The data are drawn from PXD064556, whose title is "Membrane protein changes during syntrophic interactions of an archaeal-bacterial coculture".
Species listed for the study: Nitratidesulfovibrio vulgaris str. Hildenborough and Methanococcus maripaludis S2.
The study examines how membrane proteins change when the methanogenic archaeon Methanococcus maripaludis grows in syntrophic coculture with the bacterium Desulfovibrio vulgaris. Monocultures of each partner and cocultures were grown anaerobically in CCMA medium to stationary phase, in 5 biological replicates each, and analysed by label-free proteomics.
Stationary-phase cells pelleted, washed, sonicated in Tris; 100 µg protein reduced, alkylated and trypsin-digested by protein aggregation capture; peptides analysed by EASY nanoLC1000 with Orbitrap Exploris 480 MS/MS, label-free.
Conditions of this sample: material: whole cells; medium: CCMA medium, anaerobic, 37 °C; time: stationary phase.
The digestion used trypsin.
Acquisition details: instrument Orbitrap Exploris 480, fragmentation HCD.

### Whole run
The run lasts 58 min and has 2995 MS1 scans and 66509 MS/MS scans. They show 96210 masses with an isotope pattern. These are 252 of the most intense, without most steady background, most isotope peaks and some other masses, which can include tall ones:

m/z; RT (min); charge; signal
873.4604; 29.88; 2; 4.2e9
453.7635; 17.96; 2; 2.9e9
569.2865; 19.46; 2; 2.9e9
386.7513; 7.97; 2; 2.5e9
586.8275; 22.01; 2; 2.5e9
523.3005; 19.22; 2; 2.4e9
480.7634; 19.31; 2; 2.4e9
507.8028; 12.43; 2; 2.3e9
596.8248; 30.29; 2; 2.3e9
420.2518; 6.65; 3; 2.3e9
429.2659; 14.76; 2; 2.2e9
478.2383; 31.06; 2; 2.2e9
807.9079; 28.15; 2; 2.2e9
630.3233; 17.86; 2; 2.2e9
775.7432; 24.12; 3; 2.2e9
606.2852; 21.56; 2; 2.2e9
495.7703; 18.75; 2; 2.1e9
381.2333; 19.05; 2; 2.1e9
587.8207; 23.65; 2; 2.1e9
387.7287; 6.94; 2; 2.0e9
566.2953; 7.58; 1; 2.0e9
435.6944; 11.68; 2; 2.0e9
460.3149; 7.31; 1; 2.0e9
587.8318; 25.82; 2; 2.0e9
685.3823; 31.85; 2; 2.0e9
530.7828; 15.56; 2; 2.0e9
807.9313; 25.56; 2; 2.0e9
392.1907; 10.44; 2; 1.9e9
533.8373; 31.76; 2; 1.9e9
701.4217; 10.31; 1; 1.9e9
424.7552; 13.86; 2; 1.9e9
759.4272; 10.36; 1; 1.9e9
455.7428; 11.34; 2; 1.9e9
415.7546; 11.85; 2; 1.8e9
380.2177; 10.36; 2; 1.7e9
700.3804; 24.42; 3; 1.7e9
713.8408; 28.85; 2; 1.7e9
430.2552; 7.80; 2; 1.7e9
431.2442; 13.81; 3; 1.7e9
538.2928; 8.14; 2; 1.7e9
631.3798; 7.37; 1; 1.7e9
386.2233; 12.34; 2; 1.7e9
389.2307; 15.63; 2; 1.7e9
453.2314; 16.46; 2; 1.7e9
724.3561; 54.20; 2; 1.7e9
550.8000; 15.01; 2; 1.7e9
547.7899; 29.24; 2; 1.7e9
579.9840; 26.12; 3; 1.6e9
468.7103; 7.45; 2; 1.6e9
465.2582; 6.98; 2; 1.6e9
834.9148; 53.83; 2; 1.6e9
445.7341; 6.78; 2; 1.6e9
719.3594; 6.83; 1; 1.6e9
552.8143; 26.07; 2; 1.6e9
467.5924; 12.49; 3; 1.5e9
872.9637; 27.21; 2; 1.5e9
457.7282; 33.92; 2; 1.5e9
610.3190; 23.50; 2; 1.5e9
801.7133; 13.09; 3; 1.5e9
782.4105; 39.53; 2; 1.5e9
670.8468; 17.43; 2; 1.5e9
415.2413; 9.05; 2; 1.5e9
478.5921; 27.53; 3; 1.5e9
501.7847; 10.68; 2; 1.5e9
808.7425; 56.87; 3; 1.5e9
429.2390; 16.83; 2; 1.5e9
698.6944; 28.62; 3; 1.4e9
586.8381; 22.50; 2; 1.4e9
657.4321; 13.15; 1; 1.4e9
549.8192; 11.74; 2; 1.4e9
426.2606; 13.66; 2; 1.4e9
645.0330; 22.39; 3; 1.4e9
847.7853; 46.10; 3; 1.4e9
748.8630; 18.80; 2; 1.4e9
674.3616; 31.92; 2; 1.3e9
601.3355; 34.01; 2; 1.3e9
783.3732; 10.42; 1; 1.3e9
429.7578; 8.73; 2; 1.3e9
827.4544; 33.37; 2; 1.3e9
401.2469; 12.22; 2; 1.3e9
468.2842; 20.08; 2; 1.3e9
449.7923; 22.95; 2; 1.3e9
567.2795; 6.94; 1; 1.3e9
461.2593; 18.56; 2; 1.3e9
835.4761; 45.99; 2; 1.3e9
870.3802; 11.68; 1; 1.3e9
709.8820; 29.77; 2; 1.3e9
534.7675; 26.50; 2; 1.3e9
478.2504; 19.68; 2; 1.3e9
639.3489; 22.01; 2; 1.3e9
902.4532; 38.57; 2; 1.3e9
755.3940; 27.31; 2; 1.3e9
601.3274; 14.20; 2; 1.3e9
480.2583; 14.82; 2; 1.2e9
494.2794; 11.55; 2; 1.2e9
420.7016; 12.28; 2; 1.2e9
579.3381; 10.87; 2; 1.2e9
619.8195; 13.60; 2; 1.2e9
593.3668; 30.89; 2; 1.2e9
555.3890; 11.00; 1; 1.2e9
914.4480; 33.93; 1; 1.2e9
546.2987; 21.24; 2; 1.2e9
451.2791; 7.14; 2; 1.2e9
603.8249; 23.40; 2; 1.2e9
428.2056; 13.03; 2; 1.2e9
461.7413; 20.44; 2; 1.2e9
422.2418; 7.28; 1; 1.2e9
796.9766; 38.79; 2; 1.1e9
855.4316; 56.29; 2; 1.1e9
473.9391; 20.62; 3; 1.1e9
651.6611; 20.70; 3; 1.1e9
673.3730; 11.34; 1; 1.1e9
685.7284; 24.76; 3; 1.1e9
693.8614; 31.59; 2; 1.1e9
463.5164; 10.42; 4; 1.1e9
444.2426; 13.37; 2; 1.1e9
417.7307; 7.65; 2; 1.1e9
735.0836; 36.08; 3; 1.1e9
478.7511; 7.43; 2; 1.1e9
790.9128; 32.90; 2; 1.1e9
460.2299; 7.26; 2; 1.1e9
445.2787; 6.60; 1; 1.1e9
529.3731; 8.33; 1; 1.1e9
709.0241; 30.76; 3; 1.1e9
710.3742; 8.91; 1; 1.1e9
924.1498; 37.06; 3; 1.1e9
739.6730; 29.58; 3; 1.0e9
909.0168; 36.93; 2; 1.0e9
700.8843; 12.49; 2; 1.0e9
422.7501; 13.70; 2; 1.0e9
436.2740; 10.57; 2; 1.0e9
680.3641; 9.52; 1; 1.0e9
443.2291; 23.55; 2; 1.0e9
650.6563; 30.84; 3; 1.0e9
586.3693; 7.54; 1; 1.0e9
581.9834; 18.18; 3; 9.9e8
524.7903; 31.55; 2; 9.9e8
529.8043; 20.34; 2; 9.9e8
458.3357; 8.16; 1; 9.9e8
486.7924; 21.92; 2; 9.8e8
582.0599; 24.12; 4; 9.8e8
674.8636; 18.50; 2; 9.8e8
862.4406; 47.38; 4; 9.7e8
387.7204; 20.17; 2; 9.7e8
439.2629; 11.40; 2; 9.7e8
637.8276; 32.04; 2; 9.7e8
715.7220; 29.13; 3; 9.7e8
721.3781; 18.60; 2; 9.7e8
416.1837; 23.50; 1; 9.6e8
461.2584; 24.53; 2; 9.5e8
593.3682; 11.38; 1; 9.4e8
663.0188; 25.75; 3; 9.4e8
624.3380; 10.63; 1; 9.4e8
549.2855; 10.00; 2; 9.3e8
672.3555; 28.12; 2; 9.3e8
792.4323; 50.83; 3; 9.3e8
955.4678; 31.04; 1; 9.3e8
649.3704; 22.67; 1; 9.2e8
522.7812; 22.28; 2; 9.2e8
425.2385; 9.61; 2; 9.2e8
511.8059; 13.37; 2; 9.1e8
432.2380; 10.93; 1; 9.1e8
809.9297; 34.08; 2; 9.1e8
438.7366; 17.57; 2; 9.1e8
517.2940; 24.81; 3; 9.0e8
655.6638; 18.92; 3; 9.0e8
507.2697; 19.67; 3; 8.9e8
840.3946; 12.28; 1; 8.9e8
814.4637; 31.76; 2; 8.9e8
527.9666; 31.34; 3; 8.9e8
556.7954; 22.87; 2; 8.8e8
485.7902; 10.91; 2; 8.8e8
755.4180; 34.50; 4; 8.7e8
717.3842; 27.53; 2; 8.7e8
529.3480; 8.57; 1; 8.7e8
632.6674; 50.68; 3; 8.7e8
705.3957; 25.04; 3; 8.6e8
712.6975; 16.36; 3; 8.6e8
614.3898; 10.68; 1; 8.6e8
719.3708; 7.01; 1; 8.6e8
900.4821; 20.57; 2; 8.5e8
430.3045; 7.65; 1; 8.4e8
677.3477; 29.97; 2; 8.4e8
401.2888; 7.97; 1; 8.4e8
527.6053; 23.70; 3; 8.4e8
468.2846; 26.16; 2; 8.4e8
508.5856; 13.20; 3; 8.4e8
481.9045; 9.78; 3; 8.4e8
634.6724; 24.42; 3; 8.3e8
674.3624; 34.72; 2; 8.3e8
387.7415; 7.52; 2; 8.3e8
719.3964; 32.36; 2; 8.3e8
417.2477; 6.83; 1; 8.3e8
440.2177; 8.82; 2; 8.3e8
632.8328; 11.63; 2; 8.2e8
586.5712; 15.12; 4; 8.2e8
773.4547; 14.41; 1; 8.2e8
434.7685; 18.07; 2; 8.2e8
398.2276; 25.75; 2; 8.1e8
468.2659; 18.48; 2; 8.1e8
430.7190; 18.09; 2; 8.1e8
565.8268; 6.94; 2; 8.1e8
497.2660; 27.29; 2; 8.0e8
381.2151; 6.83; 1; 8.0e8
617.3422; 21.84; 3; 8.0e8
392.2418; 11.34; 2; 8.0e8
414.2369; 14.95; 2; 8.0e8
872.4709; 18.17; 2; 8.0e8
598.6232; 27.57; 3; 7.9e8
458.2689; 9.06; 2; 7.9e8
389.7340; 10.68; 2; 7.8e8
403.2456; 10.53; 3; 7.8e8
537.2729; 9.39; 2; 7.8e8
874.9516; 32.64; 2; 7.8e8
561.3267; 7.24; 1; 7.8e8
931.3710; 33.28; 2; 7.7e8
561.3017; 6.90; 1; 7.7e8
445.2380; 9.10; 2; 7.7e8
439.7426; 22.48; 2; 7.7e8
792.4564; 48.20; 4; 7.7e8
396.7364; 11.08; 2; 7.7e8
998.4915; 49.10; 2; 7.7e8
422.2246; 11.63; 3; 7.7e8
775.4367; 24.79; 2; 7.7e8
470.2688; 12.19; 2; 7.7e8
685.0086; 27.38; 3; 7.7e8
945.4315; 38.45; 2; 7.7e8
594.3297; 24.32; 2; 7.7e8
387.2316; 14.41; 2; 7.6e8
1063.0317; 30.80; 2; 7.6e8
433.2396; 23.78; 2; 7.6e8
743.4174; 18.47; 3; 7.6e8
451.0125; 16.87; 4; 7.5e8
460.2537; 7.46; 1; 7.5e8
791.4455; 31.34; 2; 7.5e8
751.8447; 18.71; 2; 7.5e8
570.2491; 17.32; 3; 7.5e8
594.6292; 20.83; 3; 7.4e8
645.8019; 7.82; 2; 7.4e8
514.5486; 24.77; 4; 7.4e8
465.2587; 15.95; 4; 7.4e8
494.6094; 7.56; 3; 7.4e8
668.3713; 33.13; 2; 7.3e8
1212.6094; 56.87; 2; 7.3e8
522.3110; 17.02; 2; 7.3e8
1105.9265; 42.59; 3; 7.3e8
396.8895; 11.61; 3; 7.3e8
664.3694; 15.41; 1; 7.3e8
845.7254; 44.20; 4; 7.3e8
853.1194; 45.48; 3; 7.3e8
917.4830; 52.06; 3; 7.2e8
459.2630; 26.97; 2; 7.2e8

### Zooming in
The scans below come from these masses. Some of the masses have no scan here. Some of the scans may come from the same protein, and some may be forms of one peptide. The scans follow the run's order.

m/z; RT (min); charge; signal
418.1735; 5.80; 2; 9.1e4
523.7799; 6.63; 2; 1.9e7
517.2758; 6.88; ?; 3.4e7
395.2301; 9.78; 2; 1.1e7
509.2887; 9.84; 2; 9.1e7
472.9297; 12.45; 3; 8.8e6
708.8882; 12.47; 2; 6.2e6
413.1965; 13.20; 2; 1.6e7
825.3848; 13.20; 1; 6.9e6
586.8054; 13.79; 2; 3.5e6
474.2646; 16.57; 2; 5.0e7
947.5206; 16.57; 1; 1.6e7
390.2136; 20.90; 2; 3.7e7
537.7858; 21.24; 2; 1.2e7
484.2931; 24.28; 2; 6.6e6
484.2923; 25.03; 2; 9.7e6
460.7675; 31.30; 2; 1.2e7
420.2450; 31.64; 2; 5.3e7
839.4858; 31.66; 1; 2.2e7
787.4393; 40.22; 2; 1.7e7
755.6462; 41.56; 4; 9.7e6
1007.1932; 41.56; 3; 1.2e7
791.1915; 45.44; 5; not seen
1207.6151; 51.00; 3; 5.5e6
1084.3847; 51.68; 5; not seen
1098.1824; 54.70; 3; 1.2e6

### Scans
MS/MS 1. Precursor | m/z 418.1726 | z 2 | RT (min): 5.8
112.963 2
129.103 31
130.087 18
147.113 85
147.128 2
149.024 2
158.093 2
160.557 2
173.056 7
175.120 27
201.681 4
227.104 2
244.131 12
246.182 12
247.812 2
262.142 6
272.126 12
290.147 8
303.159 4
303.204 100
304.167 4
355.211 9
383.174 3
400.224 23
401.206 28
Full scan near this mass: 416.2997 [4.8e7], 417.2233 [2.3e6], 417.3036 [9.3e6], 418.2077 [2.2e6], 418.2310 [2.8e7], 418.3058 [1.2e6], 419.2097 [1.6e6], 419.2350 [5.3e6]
Assignments: none made
Rank 1: unidentified

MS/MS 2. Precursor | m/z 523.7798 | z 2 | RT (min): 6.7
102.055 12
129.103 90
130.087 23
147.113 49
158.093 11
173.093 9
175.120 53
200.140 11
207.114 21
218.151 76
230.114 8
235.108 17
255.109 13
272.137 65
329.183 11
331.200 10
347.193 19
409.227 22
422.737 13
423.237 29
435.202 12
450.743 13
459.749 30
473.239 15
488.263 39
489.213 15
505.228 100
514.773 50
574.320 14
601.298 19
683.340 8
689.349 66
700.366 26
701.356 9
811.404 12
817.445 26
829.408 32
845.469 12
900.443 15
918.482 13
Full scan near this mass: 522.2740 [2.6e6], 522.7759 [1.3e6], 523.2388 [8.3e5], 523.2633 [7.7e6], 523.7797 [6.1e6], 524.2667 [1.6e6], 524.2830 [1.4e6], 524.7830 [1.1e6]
Assignments:
102.055: E immonium
129.103: y1-H2O
130.087: y1-NH3
147.113: y1
200.140: y2-H2O
218.151: y2
230.114: b3
329.183: y3-H2O
347.193: y3
409.227: y7++
450.743: y8-H2O++
459.749: y8++
473.239: b5
488.263: y9++
514.773: parent-H2O++
574.320: y5
601.298: b6
683.340: b7-NH3
689.349: y6
700.366: b7
811.404: b8-H2O
817.445: y7
829.408: b8
900.443: b9
918.482: y8
Rank 1: AGTKDQVEAK, 99%
Source protein: Heavy metal-binding domain-containing protein (MMP0025, Q6M192, Methanococcus maripaludis)

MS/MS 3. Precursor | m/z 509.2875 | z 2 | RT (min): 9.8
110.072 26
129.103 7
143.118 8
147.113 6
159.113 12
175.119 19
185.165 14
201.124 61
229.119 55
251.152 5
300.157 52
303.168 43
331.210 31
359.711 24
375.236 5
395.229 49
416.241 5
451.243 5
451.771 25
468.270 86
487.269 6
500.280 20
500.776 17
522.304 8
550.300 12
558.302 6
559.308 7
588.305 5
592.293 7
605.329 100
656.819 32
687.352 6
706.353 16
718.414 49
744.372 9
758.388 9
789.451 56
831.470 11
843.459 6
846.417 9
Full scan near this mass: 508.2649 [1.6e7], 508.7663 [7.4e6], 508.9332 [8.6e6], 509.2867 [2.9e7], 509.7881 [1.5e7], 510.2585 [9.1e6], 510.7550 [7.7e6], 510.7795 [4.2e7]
Assignments:
110.072: H immonium
175.119: y1
201.124: a2
229.119: b2
251.152: LH internal
300.157: b3
303.168: y5++
331.210: y3
359.711: y6++
395.229: y7++
451.243: y4-NH3
451.771: y8++
468.270: y4
500.280: parent-H2O++
500.776: parent-NH3++
522.304: a5
550.300: b5
588.305: y5-NH3
605.329: y5
718.414: y6
789.451: y7
Rank 1: DLALHHGVR, 99%
Source protein: Dihydroorotate dehydrogenase, electron transfer subunit (pyrK, Q725W0, Nitratidesulfovibrio vulgaris)

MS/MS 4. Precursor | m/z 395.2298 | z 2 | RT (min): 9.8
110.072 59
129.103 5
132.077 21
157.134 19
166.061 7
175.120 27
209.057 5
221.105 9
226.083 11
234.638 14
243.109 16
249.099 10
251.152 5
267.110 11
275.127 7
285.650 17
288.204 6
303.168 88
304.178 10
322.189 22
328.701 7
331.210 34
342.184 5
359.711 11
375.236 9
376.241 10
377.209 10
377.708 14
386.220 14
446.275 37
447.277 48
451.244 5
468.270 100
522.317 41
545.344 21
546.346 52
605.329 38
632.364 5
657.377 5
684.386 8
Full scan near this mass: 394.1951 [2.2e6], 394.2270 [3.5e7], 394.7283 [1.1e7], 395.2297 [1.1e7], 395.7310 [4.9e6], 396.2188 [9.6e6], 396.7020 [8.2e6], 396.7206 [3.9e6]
Compared with scan 3, this peptide measures about 228.12 Da lighter. Recurring here: that scan's y1, y3, y4, y5, y5++ and y6++. Shifted by that mass: that scan's b5 to 322.189 (b3 here).
Assignments:
110.072: H immonium
157.134: a2
175.120: y1
234.638: y4++
251.152: LH internal
275.127: HH internal
303.168: y5++
304.178: b3-H2O
322.189: b3
331.210: y3
359.711: y6++
386.220: parent-H2O++
451.244: y4-NH3
468.270: y4
605.329: y5
Rank 1: ALHHGVR, 99%
Source protein: Dihydroorotate dehydrogenase, electron transfer subunit (pyrK, Q725W0, Nitratidesulfovibrio vulgaris)

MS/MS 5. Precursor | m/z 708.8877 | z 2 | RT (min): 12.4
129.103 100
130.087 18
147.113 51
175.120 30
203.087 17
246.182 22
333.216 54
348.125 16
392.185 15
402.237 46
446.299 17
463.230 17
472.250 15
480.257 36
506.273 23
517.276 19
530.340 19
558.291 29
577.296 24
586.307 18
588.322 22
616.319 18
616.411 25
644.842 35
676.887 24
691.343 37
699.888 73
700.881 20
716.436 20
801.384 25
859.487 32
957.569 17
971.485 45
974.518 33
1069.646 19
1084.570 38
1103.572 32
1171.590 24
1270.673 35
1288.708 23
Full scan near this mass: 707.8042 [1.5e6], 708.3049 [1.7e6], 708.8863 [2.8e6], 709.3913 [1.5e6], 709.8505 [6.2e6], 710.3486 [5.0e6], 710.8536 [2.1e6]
Assignments:
129.103: y1-H2O
130.087: y1-NH3
147.113: y1
246.182: y2
333.216: y3
392.185: b8-H2O++
446.299: y4
558.291: b5
577.296: b12-H2O++
586.307: b12++
616.411: y6
644.842: y13++
699.888: parent-H2O++
801.384: b8
859.487: y9
971.485: b10
974.518: y10
1084.570: b11
1103.572: y11
1171.590: b12
1270.673: b13
Rank 1: KGKEDGADGIISVK, 90%
Source protein: Heavy metal-binding domain-containing protein (MMP0025, Q6M192, Methanococcus maripaludis)

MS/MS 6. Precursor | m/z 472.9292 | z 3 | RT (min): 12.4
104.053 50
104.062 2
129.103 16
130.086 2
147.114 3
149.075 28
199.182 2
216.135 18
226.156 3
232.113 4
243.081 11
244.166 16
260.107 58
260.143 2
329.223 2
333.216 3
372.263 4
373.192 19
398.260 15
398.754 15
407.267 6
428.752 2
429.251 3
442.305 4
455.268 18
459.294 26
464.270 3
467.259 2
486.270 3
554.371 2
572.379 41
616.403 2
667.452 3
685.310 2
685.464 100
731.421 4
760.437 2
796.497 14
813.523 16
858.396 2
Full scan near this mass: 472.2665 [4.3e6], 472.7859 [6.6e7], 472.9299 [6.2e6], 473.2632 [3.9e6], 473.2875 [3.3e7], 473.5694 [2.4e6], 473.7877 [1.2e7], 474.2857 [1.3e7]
The same neutral mass as scan 5, in a different charge state and at about the same time. The peaks in common include scan 5's y1, y3 and y6.
Assignments:
129.103: y1-H2O
130.086: y1-NH3
147.114: y1
333.216: y3
467.259: parent-NH3+++
616.403: y6
731.421: y7
858.396: b9
Rank 1: KGKEDGADGIISVK, 90%
Source protein: Heavy metal-binding domain-containing protein (MMP0025, Q6M192, Methanococcus maripaludis)
Looks chimeric with: MQLISKPK, charge 2, m/z 472.78; its peaks: y2 244.166, b2 260.107, y3 372.263, b3 373.192, y4 459.294, y5 572.379, y6 685.464, y7 813.523

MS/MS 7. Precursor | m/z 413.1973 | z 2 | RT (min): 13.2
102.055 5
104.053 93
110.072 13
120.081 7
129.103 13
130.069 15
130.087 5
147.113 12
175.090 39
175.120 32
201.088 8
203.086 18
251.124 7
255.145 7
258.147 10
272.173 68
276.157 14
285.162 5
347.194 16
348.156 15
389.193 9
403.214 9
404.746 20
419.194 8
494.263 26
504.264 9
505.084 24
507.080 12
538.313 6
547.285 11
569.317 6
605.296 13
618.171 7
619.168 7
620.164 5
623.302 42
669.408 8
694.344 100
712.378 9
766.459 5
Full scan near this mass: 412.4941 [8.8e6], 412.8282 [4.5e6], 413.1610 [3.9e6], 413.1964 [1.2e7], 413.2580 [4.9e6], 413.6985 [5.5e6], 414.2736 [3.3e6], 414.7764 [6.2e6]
Assignments:
102.055: E immonium
104.053: M immonium
120.081: F immonium
129.103: y1-H2O
130.087: y1-NH3
147.113: y1
175.090: a2
201.088: AE internal
203.086: b2
258.147: y2-H2O
276.157: y2
347.194: y3
348.156: AEF internal
419.194: AEFA internal
494.263: y4
605.296: y5-H2O
623.302: y5
694.344: y6
Rank 1: MAEFAEK, 99%
Source protein: Dihydroorotate dehydrogenase, electron transfer subunit (pyrK, Q725W0, Nitratidesulfovibrio vulgaris)

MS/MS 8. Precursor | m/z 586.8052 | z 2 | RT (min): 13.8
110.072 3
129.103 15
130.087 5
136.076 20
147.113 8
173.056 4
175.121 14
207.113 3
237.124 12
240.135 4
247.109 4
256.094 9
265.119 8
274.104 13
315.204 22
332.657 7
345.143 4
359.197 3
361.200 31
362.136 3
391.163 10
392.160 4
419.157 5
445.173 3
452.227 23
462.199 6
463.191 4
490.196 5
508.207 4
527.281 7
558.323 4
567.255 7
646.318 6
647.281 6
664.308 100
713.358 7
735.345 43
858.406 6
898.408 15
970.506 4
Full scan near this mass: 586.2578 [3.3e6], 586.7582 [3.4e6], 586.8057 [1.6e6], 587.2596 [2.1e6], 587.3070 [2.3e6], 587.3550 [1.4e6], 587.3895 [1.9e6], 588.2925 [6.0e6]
Assignments:
129.103: y1-H2O
130.087: y1-NH3
147.113: y1
315.204: y3
527.281: y5
646.318: b5
713.358: y6
858.406: b7
970.506: y8
Rank 1: TTEKWPDPAK, 90%
Source protein: Dihydroorotate dehydrogenase, electron transfer subunit (pyrK, Q725W0, Nitratidesulfovibrio vulgaris)
Looks chimeric with: GDTYAPDYNR, charge 2, m/z 586.26; its peaks: b2 173.056, y1 175.121, b3 274.104, y3 452.227, b5 508.207, y4 567.255, y5 664.308, y6 735.345, y7 898.408

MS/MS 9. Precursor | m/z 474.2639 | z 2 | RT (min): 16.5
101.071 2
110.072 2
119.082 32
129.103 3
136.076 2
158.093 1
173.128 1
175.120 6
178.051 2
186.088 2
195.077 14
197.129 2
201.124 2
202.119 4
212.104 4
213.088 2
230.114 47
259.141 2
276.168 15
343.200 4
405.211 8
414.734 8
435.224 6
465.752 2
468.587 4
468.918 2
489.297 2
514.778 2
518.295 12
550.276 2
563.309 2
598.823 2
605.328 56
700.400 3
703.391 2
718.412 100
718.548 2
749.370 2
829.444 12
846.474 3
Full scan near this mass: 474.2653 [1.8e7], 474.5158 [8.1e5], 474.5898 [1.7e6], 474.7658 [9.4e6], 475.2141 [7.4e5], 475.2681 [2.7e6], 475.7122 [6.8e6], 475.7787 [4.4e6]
Assignments:
101.071: Q immonium
158.093: y1-NH3
173.128: LS-CO internal
175.120: y1
201.124: LS internal
202.119: a2
212.104: b2-H2O
213.088: b2-NH3
230.114: b2
259.141: y2-NH3
276.168: y2
343.200: b3
405.211: y3
414.734: y7-H2O++
465.752: parent-NH3++
518.295: y4
605.328: y5
700.400: y6-H2O
718.412: y6
829.444: y7-NH3
846.474: y7
Rank 1: TQLSLETR, 99%
Source protein: Dihydroorotate dehydrogenase, electron transfer subunit (pyrK, Q725W0, Nitratidesulfovibrio vulgaris)

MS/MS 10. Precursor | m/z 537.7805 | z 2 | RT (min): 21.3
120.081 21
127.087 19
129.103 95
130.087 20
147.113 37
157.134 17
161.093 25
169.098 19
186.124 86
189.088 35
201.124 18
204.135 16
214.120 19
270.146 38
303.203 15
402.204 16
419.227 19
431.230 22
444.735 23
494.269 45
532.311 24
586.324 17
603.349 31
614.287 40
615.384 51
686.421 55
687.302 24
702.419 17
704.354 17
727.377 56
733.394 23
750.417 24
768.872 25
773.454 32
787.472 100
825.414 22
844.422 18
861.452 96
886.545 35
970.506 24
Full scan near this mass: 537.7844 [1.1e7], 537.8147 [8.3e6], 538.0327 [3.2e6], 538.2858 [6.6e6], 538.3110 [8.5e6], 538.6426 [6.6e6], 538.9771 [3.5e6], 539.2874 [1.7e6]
Assignments: none made
Rank 1: unidentified

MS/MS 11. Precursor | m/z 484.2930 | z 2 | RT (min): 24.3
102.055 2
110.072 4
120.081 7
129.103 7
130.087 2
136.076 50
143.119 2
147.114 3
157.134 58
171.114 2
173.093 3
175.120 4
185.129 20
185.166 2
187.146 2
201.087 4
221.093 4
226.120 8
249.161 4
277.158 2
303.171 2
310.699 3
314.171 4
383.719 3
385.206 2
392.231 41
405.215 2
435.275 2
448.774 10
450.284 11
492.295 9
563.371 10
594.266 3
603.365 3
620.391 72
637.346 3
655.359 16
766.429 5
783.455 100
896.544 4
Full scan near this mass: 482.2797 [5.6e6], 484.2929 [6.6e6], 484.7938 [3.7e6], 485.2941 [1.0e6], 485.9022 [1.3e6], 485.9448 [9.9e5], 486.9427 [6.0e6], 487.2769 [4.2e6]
Assignments:
120.081: F immonium
129.103: y1-H2O
130.087: y1-NH3
136.076: Y immonium
143.119: GL-CO internal
147.114: y1
157.134: a2
171.114: GL internal
185.129: b2
221.093: YG internal
249.161: LY-CO internal
277.158: LY internal
310.699: y5++
383.719: y6-NH3++
392.231: y6++
405.215: b4
448.774: y7++
450.284: y3
563.371: y4
603.365: y5-NH3
620.391: y5
766.429: y6-NH3
783.455: y6
896.544: y7
Rank 1: ALYGLFRK, 99%
Source protein: Heavy metal-binding domain-containing protein (MMP0025, Q6M192, Methanococcus maripaludis)

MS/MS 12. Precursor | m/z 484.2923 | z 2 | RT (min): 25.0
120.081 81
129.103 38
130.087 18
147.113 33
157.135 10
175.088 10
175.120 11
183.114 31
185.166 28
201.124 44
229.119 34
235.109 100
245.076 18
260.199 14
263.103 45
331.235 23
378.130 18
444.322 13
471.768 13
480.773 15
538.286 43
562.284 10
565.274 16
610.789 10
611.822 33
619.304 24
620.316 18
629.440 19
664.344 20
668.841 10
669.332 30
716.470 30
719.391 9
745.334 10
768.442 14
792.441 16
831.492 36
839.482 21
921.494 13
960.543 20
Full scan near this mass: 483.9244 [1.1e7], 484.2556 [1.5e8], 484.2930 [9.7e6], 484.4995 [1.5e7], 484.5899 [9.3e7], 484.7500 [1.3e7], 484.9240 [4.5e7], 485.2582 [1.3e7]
Assignments:
120.081: F immonium
175.120: y1
183.114: b2-NH3
768.442: y6
839.482: y7
Rank 1: KALYGLFR, 75%
Source protein: Heavy metal-binding domain-containing protein (MMP0025, Q6M192, Methanococcus maripaludis), if the peptide is right
Looks chimeric with: LDFDEDSGKIALK, charge 3, m/z 484.26; its peaks: y1 147.113, b2 229.119, y2 260.199, y3 331.235, y4 444.322, y7 716.470, y8 831.492

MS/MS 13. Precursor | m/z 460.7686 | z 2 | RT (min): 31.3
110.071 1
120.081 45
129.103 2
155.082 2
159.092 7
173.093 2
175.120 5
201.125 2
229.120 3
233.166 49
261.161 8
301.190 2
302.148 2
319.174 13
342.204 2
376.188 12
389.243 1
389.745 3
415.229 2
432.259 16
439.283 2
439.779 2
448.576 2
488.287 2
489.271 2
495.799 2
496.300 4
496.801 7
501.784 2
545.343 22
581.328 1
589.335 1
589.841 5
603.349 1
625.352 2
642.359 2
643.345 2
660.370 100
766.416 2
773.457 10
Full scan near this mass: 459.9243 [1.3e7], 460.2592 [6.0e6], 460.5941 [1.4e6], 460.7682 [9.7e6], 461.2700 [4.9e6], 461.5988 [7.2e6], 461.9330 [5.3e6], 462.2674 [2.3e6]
Assignments:
120.081: F immonium
175.120: y1
201.125: ID-CO internal
229.120: ID internal
233.166: a2
261.161: b2
302.148: y3-NH3
319.174: y3
342.204: IDL internal
376.188: b3
415.229: y4-NH3
432.259: y4
489.271: b4
545.343: y5
642.359: y6-H2O
643.345: y6-NH3
660.370: y6
773.457: y7
Rank 1: FIDLLGSR, 99%
Source protein: Dihydroorotate dehydrogenase, electron transfer subunit (pyrK, Q725W0, Nitratidesulfovibrio vulgaris)

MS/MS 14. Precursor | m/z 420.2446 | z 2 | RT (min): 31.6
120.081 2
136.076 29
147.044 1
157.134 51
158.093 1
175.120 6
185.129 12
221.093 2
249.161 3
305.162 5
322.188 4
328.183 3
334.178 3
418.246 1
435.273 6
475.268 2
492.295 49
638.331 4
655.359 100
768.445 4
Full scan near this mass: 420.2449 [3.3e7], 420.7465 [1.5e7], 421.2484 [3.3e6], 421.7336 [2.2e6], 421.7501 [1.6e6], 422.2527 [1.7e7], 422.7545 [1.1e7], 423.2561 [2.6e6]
Relative to scan 11, this peptide measures about 128.10 Da lighter. Shared peaks include that scan's b2. Shifted by that mass, divided by the ion's charge: that scan's y3 to 322.188 (y2 here), y4 to 435.273 (y3 here), y5 to 492.295 (y4 here), y6 to 655.359 (y5 here), y6++ to 328.183 (y5++ here).
Assignments:
120.081: F immonium
136.076: Y immonium
157.134: a2
158.093: y1-NH3
175.120: y1
185.129: b2
221.093: YG internal
305.162: y2-NH3
322.188: y2
328.183: y5++
334.178: LYG internal
418.246: y3-NH3
435.273: y3
475.268: y4-NH3
492.295: y4
638.331: y5-NH3
655.359: y5
768.445: y6
Rank 1: ALYGLFR, 99%
Source protein: Heavy metal-binding domain-containing protein (MMP0025, Q6M192, Methanococcus maripaludis)

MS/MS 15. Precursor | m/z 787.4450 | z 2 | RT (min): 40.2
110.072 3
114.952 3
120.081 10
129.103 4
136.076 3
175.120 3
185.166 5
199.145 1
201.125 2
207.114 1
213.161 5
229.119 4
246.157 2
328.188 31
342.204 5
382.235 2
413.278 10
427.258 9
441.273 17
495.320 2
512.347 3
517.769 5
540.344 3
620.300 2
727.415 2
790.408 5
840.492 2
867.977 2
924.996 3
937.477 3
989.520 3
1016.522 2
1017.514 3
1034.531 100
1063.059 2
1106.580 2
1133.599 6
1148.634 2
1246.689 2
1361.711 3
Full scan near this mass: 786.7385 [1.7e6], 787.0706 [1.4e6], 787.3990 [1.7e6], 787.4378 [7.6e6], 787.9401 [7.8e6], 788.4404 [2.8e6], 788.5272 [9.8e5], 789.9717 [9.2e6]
Assignments:
120.081: F immonium
175.120: y1
185.166: a2
201.125: LD-CO internal
213.161: b2
229.119: LD internal
246.157: y2
328.188: b3
342.204: LDL internal
413.278: a4
441.273: b4
512.347: a5
517.769: y10++
540.344: b5
620.300: y6
790.408: y8
937.477: y9
1016.522: y10-H2O
1034.531: y10
1133.599: y11
1246.689: y12
1361.711: y13
Rank 1: VLDLVPFGLTSGEAR, 90%
Source protein: Dihydroorotate dehydrogenase, electron transfer subunit (pyrK, Q725W0, Nitratidesulfovibrio vulgaris)

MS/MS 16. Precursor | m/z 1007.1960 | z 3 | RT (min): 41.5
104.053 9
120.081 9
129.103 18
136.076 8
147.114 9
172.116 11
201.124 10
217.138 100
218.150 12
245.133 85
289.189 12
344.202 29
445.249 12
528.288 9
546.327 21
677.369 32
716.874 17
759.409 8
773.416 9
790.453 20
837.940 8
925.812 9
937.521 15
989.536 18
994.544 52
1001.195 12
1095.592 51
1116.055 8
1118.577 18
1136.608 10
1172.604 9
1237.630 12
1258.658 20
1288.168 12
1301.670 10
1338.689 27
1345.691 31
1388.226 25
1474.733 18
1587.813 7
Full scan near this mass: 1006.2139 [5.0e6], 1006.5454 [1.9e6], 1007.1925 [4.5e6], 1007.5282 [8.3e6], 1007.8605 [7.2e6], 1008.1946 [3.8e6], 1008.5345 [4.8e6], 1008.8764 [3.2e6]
Assignments:
104.053: M immonium
120.081: F immonium
129.103: y1-H2O
136.076: Y immonium
147.114: y1
201.124: y2-NH3
217.138: a2
218.150: y2
245.133: b2
289.189: y3
344.202: b3
445.249: b4
528.288: b5-H2O
546.327: y6
677.369: y7
716.874: b13++
773.416: b14++
790.453: y8
837.940: b15++
925.812: y26+++
937.521: y9
989.536: b9
994.544: y10
1001.195: parent-H2O+++
1095.592: y11
1118.577: b10
1136.608: y21++
1237.630: b22++
1258.658: y12
1288.168: y24++
1338.689: y25++
1345.691: y13
1388.226: y26++
1474.733: y14
1587.813: y15
Rank 1: MIVTTSDKIEGKEIESYTGFIMGSLAAK, 99%
Source protein: Heavy metal-binding domain-containing protein (MMP0025, Q6M192, Methanococcus maripaludis)

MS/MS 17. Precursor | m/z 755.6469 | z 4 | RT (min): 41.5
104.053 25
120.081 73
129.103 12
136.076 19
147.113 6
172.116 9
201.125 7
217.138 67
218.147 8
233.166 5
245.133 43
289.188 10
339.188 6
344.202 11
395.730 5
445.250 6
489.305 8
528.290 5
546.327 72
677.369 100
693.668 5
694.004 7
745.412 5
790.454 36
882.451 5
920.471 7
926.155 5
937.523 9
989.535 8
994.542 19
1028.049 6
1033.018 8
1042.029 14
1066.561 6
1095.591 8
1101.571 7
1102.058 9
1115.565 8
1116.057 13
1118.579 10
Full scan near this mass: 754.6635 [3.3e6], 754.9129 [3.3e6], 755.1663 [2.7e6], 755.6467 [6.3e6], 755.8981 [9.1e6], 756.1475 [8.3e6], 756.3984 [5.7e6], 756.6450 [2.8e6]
The same neutral mass as scan 16, at another charge and at about the same time. The peaks in common include scan 16's y1, y3, y6, y7, y8, y9, y10 and y11.
Assignments:
104.053: M immonium
120.081: F immonium
129.103: y1-H2O
136.076: Y immonium
147.113: y1
201.125: y2-NH3
217.138: a2
245.133: b2
289.188: y3
339.188: y7++
344.202: b3
395.730: y8++
445.250: b4
489.305: y5
528.290: b5-H2O
546.327: y6
677.369: y7
790.454: y8
937.523: y9
989.535: b9
994.542: y10
1033.018: b19-H2O++
1042.029: b19++
1095.591: y11
1115.565: b20++
1116.057: b20++ isotope
1118.579: b10
Rank 1: MIVTTSDKIEGKEIESYTGFIMGSLAAK, 99%
Source protein: Heavy metal-binding domain-containing protein (MMP0025, Q6M192, Methanococcus maripaludis)

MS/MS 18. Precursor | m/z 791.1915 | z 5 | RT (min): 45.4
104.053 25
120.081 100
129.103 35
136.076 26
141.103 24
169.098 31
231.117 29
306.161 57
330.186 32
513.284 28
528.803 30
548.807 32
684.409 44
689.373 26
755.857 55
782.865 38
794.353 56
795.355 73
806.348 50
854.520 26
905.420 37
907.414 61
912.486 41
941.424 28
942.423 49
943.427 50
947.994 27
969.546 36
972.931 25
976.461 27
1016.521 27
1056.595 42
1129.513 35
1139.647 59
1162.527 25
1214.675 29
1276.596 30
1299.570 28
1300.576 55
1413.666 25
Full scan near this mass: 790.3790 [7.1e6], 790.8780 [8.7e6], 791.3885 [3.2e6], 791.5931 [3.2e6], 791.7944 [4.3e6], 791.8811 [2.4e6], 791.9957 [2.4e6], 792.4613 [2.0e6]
Assignments: none made
Rank 1: not identified

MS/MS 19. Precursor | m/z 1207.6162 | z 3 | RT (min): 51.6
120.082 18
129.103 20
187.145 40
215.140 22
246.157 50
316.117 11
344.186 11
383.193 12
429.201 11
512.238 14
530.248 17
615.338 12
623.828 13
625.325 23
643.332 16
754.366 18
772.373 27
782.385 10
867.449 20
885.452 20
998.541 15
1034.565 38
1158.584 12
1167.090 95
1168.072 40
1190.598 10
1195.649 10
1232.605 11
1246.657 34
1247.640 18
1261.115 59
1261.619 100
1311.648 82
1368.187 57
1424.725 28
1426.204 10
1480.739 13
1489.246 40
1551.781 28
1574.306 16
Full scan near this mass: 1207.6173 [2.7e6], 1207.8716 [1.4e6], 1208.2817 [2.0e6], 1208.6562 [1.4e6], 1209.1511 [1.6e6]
Assignments: none made
Rank 1: not identified
Part of the spectrum fits: TIEEGIELLTGMPAGVRGEDGTFPDGTLFALADAR, charge 3, m/z 1207.28; its peaks: b2 215.140, y2 246.157, b5 530.248, b6 643.332, b7 772.373, b8 885.452, b9 998.541, y10 1034.565, y15 1551.781

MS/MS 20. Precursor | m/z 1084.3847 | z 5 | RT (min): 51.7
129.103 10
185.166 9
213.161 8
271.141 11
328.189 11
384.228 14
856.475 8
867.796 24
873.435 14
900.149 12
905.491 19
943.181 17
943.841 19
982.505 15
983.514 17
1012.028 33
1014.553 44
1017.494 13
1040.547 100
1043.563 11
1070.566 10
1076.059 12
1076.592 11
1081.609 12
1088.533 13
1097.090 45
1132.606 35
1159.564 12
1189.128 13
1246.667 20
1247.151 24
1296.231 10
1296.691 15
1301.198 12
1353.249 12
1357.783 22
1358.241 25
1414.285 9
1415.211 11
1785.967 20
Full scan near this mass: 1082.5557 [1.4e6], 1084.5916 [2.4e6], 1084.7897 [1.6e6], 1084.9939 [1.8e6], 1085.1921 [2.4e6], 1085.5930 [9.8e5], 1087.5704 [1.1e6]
Assignments: none made
Rank 1: none found

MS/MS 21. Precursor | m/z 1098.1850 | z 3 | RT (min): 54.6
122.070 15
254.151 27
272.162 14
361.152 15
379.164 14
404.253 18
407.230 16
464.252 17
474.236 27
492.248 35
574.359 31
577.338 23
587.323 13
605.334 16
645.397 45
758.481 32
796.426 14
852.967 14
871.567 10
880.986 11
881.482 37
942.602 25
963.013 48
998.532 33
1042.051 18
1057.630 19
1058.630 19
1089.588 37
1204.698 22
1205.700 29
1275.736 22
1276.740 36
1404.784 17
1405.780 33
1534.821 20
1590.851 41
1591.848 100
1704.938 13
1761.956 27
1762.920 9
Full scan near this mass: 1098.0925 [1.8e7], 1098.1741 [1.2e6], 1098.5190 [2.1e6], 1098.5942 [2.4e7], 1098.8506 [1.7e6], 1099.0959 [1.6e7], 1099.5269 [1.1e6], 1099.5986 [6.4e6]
Assignments: none made
Rank 1: none found

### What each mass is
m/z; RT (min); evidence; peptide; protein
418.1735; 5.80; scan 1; unlabelled; -
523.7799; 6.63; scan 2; AGTKDQVEAK; Heavy metal-binding domain-containing protein (Q6M192)
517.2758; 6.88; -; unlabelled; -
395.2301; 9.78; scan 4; ALHHGVR; pyrK
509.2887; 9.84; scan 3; DLALHHGVR; pyrK
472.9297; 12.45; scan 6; KGKEDGADGIISVK; Heavy metal-binding domain-containing protein (Q6M192)
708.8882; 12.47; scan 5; KGKEDGADGIISVK; Heavy metal-binding domain-containing protein (Q6M192)
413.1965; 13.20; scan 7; MAEFAEK; pyrK
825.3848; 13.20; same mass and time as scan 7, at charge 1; MAEFAEK; pyrK
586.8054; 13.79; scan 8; TTEKWPDPAK; pyrK
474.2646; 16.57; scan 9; TQLSLETR; pyrK
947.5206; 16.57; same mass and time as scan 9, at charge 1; TQLSLETR; pyrK
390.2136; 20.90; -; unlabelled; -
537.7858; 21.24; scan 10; unlabelled; -
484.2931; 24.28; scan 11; ALYGLFRK; Heavy metal-binding domain-containing protein (Q6M192)
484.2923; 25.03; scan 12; KALYGLFR (uncertain); Heavy metal-binding domain-containing protein (Q6M192), if the peptide is right
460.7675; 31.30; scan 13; FIDLLGSR; pyrK
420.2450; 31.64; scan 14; ALYGLFR; Heavy metal-binding domain-containing protein (Q6M192)
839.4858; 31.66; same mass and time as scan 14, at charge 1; ALYGLFR; Heavy metal-binding domain-containing protein (Q6M192)
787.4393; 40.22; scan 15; VLDLVPFGLTSGEAR; pyrK
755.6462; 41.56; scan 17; MIVTTSDKIEGKEIESYTGFIMGSLAAK; Heavy metal-binding domain-containing protein (Q6M192)
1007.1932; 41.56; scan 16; MIVTTSDKIEGKEIESYTGFIMGSLAAK; Heavy metal-binding domain-containing protein (Q6M192)
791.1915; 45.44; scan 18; unlabelled; -
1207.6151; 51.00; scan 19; unlabelled; -
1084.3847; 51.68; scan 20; unlabelled; -
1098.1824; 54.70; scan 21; unlabelled; -

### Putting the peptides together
- Scans 2, 5, 6, 11, 14, 16 and 17: 5 peptides of Heavy metal-binding domain-containing protein (MMP0025, Q6M192, Methanococcus maripaludis). These scans cover residues 1-38 and 41-61 of its 90 residues. Scan 12 may belong here too.
- Scans 3, 4, 7, 8, 9, 13 and 15: 7 peptides of Dihydroorotate dehydrogenase, electron transfer subunit (pyrK, Q725W0, Nitratidesulfovibrio vulgaris). These scans cover residues 11-25, 176-190, 208-224 and 239-248 of its 272 residues.